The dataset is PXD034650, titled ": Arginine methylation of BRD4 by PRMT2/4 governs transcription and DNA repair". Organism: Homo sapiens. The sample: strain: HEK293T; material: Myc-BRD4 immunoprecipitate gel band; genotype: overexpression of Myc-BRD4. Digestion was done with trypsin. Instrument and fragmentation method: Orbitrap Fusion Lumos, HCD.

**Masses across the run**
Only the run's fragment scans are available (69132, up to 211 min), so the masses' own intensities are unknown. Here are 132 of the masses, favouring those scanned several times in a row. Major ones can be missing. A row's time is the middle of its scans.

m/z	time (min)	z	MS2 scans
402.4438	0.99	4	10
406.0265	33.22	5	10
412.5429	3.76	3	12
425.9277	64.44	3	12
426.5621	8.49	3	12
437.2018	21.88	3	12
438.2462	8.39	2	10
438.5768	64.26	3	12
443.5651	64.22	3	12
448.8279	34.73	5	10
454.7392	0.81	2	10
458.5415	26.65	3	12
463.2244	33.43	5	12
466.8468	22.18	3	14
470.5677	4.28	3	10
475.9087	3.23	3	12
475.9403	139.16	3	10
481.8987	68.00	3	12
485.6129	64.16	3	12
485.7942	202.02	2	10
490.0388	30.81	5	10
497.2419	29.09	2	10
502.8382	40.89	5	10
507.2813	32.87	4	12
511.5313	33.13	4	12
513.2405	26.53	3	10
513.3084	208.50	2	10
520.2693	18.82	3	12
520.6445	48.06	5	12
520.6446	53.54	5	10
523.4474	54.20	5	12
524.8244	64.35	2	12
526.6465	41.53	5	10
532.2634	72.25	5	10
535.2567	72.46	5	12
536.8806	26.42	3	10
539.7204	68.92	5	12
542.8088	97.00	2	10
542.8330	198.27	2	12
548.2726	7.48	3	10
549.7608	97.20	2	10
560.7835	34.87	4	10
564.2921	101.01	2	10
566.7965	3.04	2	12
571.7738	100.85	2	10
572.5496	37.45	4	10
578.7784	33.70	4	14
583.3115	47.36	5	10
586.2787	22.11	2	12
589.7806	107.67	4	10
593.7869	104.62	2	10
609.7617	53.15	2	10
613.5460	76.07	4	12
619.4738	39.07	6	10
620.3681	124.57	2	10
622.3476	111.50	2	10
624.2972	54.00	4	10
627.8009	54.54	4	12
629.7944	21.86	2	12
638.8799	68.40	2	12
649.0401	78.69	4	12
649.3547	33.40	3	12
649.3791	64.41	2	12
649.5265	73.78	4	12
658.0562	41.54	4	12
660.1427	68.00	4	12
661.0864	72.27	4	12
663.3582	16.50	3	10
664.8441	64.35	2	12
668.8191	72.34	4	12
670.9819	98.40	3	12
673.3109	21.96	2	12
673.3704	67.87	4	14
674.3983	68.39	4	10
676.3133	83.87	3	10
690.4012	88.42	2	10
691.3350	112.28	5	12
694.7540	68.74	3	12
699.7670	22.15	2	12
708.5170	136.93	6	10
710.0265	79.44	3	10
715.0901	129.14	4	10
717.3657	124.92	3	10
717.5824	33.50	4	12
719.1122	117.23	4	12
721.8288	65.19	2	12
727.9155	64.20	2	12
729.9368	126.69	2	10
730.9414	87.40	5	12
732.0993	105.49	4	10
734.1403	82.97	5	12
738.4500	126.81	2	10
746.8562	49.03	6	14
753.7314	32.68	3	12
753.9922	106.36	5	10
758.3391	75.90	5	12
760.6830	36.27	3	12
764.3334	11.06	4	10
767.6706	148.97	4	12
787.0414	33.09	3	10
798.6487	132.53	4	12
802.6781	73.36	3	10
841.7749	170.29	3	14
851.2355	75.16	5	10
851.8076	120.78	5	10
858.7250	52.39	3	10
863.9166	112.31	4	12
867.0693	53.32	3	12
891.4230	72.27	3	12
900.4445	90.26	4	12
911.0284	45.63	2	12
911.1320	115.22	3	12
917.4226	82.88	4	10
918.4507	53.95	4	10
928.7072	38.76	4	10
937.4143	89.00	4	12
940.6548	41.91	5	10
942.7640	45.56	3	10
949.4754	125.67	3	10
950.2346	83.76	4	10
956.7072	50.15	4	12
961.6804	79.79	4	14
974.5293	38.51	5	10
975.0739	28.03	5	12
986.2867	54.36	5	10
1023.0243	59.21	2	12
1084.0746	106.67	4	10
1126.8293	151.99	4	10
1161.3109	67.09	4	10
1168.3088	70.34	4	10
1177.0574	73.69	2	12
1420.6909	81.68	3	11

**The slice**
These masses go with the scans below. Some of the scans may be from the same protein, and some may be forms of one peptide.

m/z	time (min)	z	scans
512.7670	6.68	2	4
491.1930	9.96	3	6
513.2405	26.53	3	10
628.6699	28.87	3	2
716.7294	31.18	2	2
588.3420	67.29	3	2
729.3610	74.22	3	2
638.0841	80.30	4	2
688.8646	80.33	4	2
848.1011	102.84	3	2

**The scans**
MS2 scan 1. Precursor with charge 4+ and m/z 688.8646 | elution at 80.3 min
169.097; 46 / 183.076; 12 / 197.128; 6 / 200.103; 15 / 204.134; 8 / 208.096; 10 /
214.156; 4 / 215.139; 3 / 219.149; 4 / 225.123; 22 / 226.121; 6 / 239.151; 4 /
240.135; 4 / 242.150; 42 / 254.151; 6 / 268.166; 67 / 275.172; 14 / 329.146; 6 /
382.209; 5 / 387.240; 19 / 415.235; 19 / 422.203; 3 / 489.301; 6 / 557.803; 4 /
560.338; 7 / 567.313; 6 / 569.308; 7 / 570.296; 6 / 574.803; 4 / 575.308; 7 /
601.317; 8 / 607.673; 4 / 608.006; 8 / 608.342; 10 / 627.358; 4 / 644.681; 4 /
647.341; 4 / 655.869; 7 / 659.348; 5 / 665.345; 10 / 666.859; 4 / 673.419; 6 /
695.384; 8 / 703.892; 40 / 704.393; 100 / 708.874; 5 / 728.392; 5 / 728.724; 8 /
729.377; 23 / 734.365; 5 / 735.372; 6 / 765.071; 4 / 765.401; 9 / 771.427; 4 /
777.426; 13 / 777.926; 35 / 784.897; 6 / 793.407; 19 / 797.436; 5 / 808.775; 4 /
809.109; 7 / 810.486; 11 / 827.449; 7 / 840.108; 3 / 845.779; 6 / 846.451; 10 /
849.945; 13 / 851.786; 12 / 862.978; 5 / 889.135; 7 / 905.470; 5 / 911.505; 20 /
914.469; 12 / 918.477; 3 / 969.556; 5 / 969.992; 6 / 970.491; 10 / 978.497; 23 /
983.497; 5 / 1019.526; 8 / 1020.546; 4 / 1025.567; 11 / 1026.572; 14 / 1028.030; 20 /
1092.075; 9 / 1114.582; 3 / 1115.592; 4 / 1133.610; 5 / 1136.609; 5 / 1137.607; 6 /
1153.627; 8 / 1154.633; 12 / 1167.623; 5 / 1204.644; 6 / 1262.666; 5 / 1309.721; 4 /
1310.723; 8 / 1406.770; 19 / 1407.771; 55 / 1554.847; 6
Peptide: AQELQKVQELQQQSAREVGELQGR [0.99]
Protein: Myosin-14 (MYH14, Q7Z406)
Ions assigned: 659.348 -> y6; 1114.582 -> y10; 557.803 -> y10++; 601.317 -> y11++; 665.345 -> y12++; 729.377 -> y13++; 793.407 -> y14++; 849.945 -> y15++; 914.469 -> y16++; 978.497 -> y17++; 1028.030 -> y18++; 1092.075 -> y19++; 728.392 -> y19+++; 808.775 -> y21+++; 851.786 -> y22+++; 200.103 -> b2; 329.146 -> b3; 570.296 -> b5; 1167.623 -> b10; 1025.567 -> y9-H2O; 784.897 -> y14-NH3++; 905.470 -> y16-H2O++; 969.992 -> y17-NH3++; 1019.526 -> y18-NH3++; 183.076 -> b2-NH3; 575.308 -> b10-H2O++; 846.451 -> b15-H2O++; 728.724 -> y19+++ isotope; 809.109 -> y21+++ isotope; 970.491 -> y17-NH3++ isotope; 1026.572 -> y9-H2O isotope; 1115.592 -> y10 isotope

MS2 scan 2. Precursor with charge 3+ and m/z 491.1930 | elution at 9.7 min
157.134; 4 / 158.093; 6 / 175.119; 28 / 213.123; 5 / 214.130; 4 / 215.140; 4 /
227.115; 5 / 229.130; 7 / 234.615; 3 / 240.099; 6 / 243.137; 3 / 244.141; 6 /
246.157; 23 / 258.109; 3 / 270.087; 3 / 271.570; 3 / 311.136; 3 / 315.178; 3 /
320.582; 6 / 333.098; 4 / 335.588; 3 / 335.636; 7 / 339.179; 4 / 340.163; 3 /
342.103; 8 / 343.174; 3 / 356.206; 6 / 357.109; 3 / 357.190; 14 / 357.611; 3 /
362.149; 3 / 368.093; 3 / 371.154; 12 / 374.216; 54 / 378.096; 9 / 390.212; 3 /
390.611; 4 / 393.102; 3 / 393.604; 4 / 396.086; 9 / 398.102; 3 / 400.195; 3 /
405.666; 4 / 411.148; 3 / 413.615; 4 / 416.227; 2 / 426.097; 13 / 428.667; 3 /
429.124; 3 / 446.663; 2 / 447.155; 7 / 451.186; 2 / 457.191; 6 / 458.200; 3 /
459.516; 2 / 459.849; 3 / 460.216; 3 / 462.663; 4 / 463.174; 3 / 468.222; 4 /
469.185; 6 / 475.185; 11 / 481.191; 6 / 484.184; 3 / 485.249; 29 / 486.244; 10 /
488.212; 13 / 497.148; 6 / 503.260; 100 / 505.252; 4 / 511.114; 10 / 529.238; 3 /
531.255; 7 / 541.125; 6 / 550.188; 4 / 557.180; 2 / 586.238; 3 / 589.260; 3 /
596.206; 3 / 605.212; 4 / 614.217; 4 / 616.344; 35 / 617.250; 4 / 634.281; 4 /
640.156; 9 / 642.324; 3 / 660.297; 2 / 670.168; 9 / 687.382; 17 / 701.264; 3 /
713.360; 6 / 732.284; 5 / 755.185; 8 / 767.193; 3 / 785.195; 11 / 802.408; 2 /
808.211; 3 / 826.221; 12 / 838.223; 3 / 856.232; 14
Peptide: not identified

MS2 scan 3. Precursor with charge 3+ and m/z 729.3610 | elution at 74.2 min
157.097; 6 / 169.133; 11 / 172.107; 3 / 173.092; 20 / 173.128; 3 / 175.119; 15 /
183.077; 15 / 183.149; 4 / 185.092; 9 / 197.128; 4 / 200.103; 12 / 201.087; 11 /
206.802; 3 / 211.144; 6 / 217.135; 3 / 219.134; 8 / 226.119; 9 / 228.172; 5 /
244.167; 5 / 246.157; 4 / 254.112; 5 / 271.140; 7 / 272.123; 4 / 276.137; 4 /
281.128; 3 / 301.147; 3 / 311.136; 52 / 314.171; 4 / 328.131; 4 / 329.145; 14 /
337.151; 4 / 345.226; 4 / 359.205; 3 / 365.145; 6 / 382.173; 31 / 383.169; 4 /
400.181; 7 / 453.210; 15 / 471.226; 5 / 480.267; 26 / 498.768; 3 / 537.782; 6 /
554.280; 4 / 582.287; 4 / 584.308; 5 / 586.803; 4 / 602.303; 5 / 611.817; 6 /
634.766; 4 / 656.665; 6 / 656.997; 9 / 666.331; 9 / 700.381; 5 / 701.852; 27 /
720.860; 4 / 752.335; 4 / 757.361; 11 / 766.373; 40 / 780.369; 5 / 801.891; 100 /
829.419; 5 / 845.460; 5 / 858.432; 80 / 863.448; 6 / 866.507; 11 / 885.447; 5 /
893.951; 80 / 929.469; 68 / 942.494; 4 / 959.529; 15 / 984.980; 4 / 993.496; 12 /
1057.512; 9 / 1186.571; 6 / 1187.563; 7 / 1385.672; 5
Peptide: EAQAALAEAQEDLESERVAR [0.99]
Protein: Myosin-14 (MYH14, Q7Z406)
Ions assigned: 175.119 -> y1; 246.157 -> y2; 345.226 -> y3; 359.205 -> y6++; 959.529 -> y8; 480.267 -> y8++; 537.782 -> y9++; 602.303 -> y10++; 666.331 -> y11++; 701.852 -> y12++; 766.373 -> y13++; 801.891 -> y14++; 858.432 -> y15++; 893.951 -> y16++; 929.469 -> y17++; 993.496 -> y18++; 201.087 -> b2; 329.145 -> b3; 400.181 -> b4; 471.226 -> b5; 584.308 -> b6; 700.381 -> y6-NH3; 829.419 -> y7-NH3; 942.494 -> y8-NH3; 1186.571 -> y10-NH3; 1385.672 -> y12-NH3; 757.361 -> y13-H2O++; 885.447 -> y16-NH3++; 984.980 -> y18-NH3++; 183.077 -> b2-H2O; 311.136 -> b3-H2O; 382.173 -> b4-H2O; 453.210 -> b5-H2O; 173.092 -> a2; 301.147 -> a3; 172.107 -> internal AQ-CO; 200.103 -> internal AQ; 254.112 -> internal AEA-H2O; 271.140 -> internal AQA; 272.123 -> internal AEA; 314.171 -> internal LAE

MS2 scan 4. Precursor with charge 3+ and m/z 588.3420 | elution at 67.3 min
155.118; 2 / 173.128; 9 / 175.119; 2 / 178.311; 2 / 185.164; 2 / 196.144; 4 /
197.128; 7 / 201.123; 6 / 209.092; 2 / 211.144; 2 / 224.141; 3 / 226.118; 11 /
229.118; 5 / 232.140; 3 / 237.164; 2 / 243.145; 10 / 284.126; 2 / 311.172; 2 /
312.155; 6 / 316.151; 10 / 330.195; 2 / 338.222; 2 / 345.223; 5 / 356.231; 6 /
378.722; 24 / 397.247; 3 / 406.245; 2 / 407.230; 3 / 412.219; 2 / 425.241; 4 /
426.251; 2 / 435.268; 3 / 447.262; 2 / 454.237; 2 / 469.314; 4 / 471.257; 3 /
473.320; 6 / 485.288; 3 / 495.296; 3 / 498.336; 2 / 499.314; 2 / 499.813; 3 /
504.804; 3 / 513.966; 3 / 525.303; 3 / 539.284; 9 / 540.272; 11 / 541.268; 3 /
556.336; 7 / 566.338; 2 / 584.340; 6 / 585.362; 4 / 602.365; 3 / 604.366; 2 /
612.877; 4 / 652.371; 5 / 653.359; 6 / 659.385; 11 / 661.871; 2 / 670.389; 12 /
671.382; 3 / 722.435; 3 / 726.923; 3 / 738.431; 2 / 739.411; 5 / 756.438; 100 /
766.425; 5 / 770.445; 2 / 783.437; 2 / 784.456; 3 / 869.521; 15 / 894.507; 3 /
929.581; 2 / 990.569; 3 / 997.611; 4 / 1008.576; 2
Peptide: (pyro)-QLSLNINKLPGDK(me)LGR [0.55]; else (pyro)-QLSLNINKLPGD(me)KLGR [0.30]
The fragments leave the site open.
Protein: Bromodomain testis-specific protein (BRDT, Q58F21)
Ions assigned (top candidate): 175.119 -> y1; 232.140 -> y2; 345.223 -> y3; 602.365 -> y5; 659.385 -> y6; 330.195 -> y6++; 756.438 -> y7; 378.722 -> y7++; 869.521 -> y8; 435.268 -> y8++; 997.611 -> y9; 499.314 -> y9++; 556.336 -> y10++; 612.877 -> y11++; 312.155 -> b3; 425.241 -> b4; 539.284 -> b5; 652.371 -> b6; 894.507 -> b8; 738.431 -> y7-H2O; 739.411 -> y7-NH3; 426.251 -> y8-H2O++; 604.366 -> y11-NH3++; 407.230 -> b4-H2O; 990.569 -> b9-NH3; 495.296 -> b9-H2O++; 197.128 -> a2; 397.247 -> a4; 173.128 -> internal LS-CO; 201.123 -> internal LS; 211.144 -> internal LP; 243.145 -> internal NK; 356.231 -> internal INK; 412.219 -> internal PGDK(me); 469.314 -> internal INKL; 525.303 -> internal PGDK(me)L; 499.813 -> y9++ isotope

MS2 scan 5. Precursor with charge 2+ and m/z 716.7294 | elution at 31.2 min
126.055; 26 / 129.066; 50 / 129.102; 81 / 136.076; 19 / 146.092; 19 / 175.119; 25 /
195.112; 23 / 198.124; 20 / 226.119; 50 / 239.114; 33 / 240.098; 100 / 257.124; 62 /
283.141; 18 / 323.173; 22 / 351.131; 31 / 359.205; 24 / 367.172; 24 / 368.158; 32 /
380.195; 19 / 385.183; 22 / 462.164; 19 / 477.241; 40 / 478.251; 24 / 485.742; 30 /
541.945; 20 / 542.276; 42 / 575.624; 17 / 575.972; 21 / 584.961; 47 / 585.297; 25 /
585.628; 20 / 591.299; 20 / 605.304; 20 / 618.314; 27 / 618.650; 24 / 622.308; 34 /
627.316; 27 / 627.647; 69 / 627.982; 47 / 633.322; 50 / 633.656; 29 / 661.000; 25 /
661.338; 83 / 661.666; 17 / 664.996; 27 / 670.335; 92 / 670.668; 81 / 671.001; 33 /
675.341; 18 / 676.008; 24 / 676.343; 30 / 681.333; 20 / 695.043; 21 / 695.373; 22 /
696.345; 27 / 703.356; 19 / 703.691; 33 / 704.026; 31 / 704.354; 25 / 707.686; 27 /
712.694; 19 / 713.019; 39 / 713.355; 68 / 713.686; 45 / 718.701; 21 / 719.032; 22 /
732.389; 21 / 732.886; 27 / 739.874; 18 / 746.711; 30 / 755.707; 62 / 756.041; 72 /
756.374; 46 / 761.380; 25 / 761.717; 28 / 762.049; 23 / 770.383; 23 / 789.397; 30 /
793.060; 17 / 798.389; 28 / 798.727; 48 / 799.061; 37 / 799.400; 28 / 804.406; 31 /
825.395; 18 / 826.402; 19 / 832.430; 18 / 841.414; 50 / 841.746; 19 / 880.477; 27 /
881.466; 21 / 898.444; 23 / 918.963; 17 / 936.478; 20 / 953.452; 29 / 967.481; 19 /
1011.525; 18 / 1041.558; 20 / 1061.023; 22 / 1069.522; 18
Peptide: unidentified

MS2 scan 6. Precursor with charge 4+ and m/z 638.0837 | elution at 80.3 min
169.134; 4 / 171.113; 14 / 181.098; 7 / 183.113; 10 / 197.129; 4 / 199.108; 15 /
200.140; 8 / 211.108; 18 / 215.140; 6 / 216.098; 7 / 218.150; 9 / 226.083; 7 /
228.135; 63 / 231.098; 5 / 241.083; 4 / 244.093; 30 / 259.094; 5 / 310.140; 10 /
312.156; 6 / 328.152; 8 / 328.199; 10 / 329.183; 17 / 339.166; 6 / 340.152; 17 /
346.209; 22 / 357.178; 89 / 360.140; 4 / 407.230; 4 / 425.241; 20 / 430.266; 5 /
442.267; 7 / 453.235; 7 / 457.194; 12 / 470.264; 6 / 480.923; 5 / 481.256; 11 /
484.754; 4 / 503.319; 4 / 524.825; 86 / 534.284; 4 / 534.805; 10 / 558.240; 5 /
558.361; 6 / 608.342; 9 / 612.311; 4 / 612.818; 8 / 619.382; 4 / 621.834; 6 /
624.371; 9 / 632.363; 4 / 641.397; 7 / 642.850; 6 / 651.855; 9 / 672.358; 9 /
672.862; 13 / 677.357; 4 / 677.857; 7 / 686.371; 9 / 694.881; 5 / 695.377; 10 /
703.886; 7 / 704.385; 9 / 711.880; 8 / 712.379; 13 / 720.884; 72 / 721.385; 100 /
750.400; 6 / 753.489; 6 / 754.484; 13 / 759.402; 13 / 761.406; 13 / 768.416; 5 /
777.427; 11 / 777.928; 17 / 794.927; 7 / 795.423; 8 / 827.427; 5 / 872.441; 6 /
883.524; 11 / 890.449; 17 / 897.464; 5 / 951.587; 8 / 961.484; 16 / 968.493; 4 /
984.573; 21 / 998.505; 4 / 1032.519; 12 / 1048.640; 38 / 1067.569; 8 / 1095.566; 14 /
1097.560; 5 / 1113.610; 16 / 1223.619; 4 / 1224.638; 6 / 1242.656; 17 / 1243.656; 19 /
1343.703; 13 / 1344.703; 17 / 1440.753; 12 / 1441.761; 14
Peptide: KLLEDRLAEFSSQAAEEEEKVK [0.90]
Protein: Myosin-14 (MYH14, Q7Z406)
Ions assigned: 503.319 -> y4; 632.363 -> y5; 761.406 -> y6; 890.449 -> y7; 961.484 -> y8; 1032.519 -> y9; 534.805 -> b9++; 608.342 -> b10++; 651.855 -> b11++; 695.377 -> b12++; 759.402 -> b13++; 794.927 -> b14++; 872.441 -> y7-H2O; 169.134 -> b3-H2O++; 642.850 -> b11-H2O++; 686.371 -> b12-H2O++; 750.400 -> b13-H2O++; 795.423 -> b14++ isotope

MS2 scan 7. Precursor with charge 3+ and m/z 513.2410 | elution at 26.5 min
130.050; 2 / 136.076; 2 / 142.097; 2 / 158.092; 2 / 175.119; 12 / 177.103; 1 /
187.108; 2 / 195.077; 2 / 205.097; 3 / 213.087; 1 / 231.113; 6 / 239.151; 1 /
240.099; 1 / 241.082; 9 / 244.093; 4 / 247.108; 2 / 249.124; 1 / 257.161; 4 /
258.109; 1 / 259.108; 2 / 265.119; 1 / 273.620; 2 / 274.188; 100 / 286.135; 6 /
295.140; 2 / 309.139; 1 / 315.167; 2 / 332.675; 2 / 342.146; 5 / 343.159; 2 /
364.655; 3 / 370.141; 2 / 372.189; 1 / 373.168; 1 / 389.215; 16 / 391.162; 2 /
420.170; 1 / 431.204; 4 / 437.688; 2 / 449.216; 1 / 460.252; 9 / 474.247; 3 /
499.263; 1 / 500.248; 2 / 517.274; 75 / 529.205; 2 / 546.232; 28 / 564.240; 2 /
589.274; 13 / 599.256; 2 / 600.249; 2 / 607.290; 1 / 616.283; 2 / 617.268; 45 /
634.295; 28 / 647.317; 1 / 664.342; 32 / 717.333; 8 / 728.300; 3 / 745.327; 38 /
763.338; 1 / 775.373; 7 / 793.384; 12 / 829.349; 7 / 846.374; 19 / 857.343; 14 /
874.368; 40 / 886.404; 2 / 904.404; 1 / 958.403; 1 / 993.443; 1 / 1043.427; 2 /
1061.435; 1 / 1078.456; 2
Peptide: none found

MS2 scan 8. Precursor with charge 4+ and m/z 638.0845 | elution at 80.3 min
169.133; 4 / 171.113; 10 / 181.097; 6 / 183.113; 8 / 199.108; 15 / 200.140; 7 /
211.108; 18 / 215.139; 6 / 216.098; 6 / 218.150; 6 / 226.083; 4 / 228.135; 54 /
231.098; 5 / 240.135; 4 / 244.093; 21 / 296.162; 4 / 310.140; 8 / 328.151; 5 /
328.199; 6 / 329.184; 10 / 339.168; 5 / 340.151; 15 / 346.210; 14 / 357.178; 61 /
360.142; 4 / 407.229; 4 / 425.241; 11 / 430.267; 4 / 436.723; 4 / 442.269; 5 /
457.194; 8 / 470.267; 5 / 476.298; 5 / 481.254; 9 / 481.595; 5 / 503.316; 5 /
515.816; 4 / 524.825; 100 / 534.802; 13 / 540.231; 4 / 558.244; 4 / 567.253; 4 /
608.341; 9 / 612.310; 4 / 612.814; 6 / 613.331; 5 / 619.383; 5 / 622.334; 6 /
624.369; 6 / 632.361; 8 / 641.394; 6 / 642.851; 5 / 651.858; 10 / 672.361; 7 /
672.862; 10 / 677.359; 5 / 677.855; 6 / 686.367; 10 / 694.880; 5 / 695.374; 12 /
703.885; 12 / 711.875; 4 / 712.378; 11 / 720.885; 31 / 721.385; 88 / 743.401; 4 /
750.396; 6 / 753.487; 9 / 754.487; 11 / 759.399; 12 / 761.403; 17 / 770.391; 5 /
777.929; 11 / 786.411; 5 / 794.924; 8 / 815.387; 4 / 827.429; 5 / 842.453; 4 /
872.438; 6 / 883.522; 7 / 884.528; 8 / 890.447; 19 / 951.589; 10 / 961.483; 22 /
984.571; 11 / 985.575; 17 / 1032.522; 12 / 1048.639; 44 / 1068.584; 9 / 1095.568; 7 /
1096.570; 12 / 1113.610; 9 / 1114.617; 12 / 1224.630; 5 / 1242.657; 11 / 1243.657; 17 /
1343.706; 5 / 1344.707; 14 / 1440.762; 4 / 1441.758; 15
Same precursor as scan 6 and at about the same time. The peaks in common include that scan's b13++, b14++, y4, y5, y6, y7, y8 and y9.
Peptide: KLLEDRLAEFSSQAAEEEEKVK [0.90]
Protein: Myosin-14 (MYH14, Q7Z406)
Ions assigned: 503.316 -> y4; 632.361 -> y5; 761.403 -> y6; 890.447 -> y7; 961.483 -> y8; 1032.522 -> y9; 534.802 -> b9++; 608.341 -> b10++; 651.858 -> b11++; 695.374 -> b12++; 759.399 -> b13++; 794.924 -> b14++; 743.401 -> y6-H2O; 872.438 -> y7-H2O; 436.723 -> y7-H2O++; 169.133 -> b3-H2O++; 642.851 -> b11-H2O++; 686.367 -> b12-H2O++; 750.396 -> b13-H2O++; 786.411 -> b14-NH3++

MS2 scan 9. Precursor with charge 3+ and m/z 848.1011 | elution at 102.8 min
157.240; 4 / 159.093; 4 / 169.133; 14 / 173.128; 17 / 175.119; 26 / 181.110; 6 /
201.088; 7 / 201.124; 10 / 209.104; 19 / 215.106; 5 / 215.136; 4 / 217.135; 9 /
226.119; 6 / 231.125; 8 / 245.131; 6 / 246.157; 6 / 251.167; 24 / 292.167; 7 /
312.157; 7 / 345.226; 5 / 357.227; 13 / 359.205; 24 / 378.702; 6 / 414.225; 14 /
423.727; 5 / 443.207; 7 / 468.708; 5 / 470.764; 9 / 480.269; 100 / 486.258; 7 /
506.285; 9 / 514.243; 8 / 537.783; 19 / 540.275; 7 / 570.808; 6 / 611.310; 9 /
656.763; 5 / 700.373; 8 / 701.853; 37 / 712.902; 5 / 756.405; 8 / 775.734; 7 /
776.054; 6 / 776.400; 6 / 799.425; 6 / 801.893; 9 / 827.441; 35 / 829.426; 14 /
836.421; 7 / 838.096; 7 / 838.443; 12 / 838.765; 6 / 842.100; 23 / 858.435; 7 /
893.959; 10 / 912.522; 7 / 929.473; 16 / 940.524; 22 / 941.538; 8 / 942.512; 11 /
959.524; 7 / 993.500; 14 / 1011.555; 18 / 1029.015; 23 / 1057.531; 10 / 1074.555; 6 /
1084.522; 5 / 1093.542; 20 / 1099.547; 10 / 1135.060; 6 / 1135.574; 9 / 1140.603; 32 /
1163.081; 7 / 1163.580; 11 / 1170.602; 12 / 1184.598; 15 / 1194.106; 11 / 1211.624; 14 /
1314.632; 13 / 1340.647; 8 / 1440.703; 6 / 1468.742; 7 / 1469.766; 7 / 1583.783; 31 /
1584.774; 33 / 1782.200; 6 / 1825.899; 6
Relative to scan 3, the neutral mass is about 356.22 Da heavier. The peaks in common include that scan's y8++, y9++, y12++, y14++, y15++, y16++, y17++ and y18++. Shifted by that mass: scan 3's b4 to 756.405 (b7 here), b5 to 827.441 (b8 here), b6 to 940.524 (b9 here).
Peptide: SLREAQAALAEAQEDLESERVAR [0.99]
Protein: Myosin-14 (MYH14, Q7Z406)
Ions assigned: 175.119 -> y1; 246.157 -> y2; 345.226 -> y3; 251.167 -> y4++; 359.205 -> y6++; 423.727 -> y7++; 959.524 -> y8; 480.269 -> y8++; 1074.555 -> y9; 537.783 -> y9++; 701.853 -> y12++; 801.893 -> y14++; 858.435 -> y15++; 893.959 -> y16++; 929.473 -> y17++; 993.500 -> y18++; 1029.015 -> y19++; 1093.542 -> y20++; 201.124 -> b2; 357.227 -> b3; 756.405 -> b7; 378.702 -> b7++; 827.441 -> b8; 414.225 -> b8++; 940.524 -> b9; 470.764 -> b9++; 1011.555 -> b10; 506.285 -> b10++; 1140.603 -> b11; 570.808 -> b11++; 1468.742 -> b14; 1583.783 -> b15; 1825.899 -> b17; 1099.547 -> b20++; 1184.598 -> b22++; 700.373 -> y6-NH3; 829.426 -> y7-NH3; 942.512 -> y8-NH3; 1057.531 -> y9-NH3; 1314.632 -> y11-NH3; 1584.774 -> y14-H2O; 1163.081 -> y21-NH3++; 540.275 -> b5-NH3; 173.128 -> a2; 842.100 -> precursor-H2O+++; 201.088 -> internal EA; 1163.580 -> y21-NH3++ isotope

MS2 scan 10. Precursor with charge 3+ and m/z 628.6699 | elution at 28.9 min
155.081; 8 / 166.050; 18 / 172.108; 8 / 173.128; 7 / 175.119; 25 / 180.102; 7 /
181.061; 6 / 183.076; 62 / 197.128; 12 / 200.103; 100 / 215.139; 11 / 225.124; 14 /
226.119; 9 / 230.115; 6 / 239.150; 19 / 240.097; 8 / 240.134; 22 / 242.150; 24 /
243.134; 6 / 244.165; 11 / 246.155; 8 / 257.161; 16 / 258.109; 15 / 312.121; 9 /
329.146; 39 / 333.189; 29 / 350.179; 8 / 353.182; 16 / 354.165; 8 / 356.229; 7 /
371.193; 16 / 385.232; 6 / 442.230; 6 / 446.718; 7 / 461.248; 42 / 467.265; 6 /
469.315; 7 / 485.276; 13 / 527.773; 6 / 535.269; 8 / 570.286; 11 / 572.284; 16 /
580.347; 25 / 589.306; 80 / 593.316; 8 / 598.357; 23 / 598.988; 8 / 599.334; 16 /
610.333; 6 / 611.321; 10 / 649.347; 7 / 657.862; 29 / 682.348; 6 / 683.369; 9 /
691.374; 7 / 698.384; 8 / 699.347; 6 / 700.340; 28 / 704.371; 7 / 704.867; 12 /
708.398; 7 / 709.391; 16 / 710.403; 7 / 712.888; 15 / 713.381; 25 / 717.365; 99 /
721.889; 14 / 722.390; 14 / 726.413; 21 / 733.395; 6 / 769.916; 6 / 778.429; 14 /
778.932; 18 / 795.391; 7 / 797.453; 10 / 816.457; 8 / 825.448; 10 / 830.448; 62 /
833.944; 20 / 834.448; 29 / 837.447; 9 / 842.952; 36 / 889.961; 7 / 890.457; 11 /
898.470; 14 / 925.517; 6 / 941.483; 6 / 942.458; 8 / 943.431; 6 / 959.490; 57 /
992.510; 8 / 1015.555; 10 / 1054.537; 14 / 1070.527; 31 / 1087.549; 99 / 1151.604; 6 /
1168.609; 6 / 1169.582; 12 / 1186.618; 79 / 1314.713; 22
Relative to scan 1, the neutral mass is about 868.44 Da lighter. The peaks in common include scan 1's b2, b3 and b5. Shifted by that mass, divided by the ion's charge: that scan's y19++ to 657.862 (y11++ here).
Peptide: AQELQKVQELQQQSAR [0.99]
Protein: Myosin-14 (MYH14, Q7Z406)
Ions assigned: 175.119 -> y1; 246.155 -> y2; 333.189 -> y3; 461.248 -> y4; 589.306 -> y5; 717.365 -> y6; 830.448 -> y7; 959.490 -> y8; 1087.549 -> y9; 1186.618 -> y10; 1314.713 -> y11; 657.862 -> y11++; 721.889 -> y12++; 778.429 -> y13++; 842.952 -> y14++; 200.103 -> b2; 329.146 -> b3; 442.230 -> b4; 570.286 -> b5; 698.384 -> b6; 797.453 -> b7; 925.517 -> b8; 572.284 -> y5-NH3; 699.347 -> y6-H2O; 700.340 -> y6-NH3; 350.179 -> y6-H2O++; 941.483 -> y8-H2O; 942.458 -> y8-NH3; 1070.527 -> y9-NH3; 535.269 -> y9-H2O++; 1168.609 -> y10-H2O; 1169.582 -> y10-NH3; 649.347 -> y11-NH3++; 712.888 -> y12-H2O++; 713.381 -> y12-NH3++; 769.916 -> y13-NH3++; 833.944 -> y14-H2O++; 898.470 -> y15-NH3++; 183.076 -> b2-NH3; 312.121 -> b3-NH3; 172.108 -> a2; 215.139 -> internal EL-CO; 225.124 -> internal EL-H2O; 230.115 -> internal QE-CO; 240.097 -> internal QE-H2O; 242.150 -> internal LQ; 243.134 -> internal EL; 257.161 -> internal QK; 258.109 -> internal QE; 353.182 -> internal QEL-H2O; 356.229 -> internal QKV; 371.193 -> internal QEL; 469.315 -> internal LQKV; 722.390 -> y12++ isotope; 778.932 -> y13++ isotope; 834.448 -> y14-H2O++ isotope

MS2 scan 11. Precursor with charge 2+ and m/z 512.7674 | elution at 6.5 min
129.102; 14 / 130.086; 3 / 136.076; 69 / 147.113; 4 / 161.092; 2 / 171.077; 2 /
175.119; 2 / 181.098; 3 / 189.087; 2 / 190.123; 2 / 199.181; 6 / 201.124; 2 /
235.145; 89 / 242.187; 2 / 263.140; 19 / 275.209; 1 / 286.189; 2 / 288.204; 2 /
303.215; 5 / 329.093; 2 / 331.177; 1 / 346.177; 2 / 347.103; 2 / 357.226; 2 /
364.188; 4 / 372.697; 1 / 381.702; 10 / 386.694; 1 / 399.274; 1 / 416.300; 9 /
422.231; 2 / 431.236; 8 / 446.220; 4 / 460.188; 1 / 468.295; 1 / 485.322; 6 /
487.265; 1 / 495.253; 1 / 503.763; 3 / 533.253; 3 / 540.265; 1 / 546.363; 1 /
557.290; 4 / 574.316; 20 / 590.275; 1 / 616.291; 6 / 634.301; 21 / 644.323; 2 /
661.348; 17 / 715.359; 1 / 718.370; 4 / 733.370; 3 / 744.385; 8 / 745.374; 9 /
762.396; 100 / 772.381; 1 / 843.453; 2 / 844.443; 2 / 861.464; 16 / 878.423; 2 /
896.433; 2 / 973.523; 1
Peptide: YVS(fo)AC(cam)LRK [0.90]
Protein: Bromodomain testis-specific protein (BRDT, Q58F21)
Ions assigned: 147.113 -> y1; 303.215 -> y2; 416.300 -> y3; 762.396 -> y6; 381.702 -> y6++; 861.464 -> y7; 431.236 -> y7++; 263.140 -> b2; 878.423 -> b7; 129.102 -> y1-H2O; 130.086 -> y1-NH3; 286.189 -> y2-NH3; 399.274 -> y3-NH3; 744.385 -> y6-H2O; 745.374 -> y6-NH3; 372.697 -> y6-H2O++; 843.453 -> y7-H2O; 844.443 -> y7-NH3; 422.231 -> y7-H2O++; 235.145 -> a2; 503.763 -> precursor-H2O++; 329.093 -> internal S(fo)AC(cam)-H2O; 347.103 -> internal S(fo)AC(cam); 460.188 -> internal S(fo)AC(cam)L; 136.076 -> Imm-Y

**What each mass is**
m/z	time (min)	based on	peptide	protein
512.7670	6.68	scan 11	YVS(fo)AC(cam)LRK	BRDT
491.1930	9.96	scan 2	unassigned	-
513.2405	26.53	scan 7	unassigned	-
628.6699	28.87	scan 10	AQELQKVQELQQQSAR	MYH14
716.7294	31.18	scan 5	unassigned	-
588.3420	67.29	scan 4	(pyro)-QLSLNINKLPGDK(me)LGR (site uncertain)	BRDT
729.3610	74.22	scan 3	EAQAALAEAQEDLESERVAR	MYH14
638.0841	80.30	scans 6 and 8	KLLEDRLAEFSSQAAEEEEKVK	MYH14
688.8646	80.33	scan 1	AQELQKVQELQQQSAREVGELQGR	MYH14
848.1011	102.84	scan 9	SLREAQAALAEAQEDLESERVAR	MYH14

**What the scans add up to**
- Scans 1, 3, 6, 8, 9 and 10: 5 peptides of Myosin-14 (MYH14, Q7Z406). These scans cover residues 875-898, 1019-1040 and 1129-1151 of its 1995 residues.
- Scans 4 and 11: 2 peptides of Bromodomain testis-specific protein (BRDT, Q58F21). These scans cover residues 517-532 and 570-577 of its 947 residues.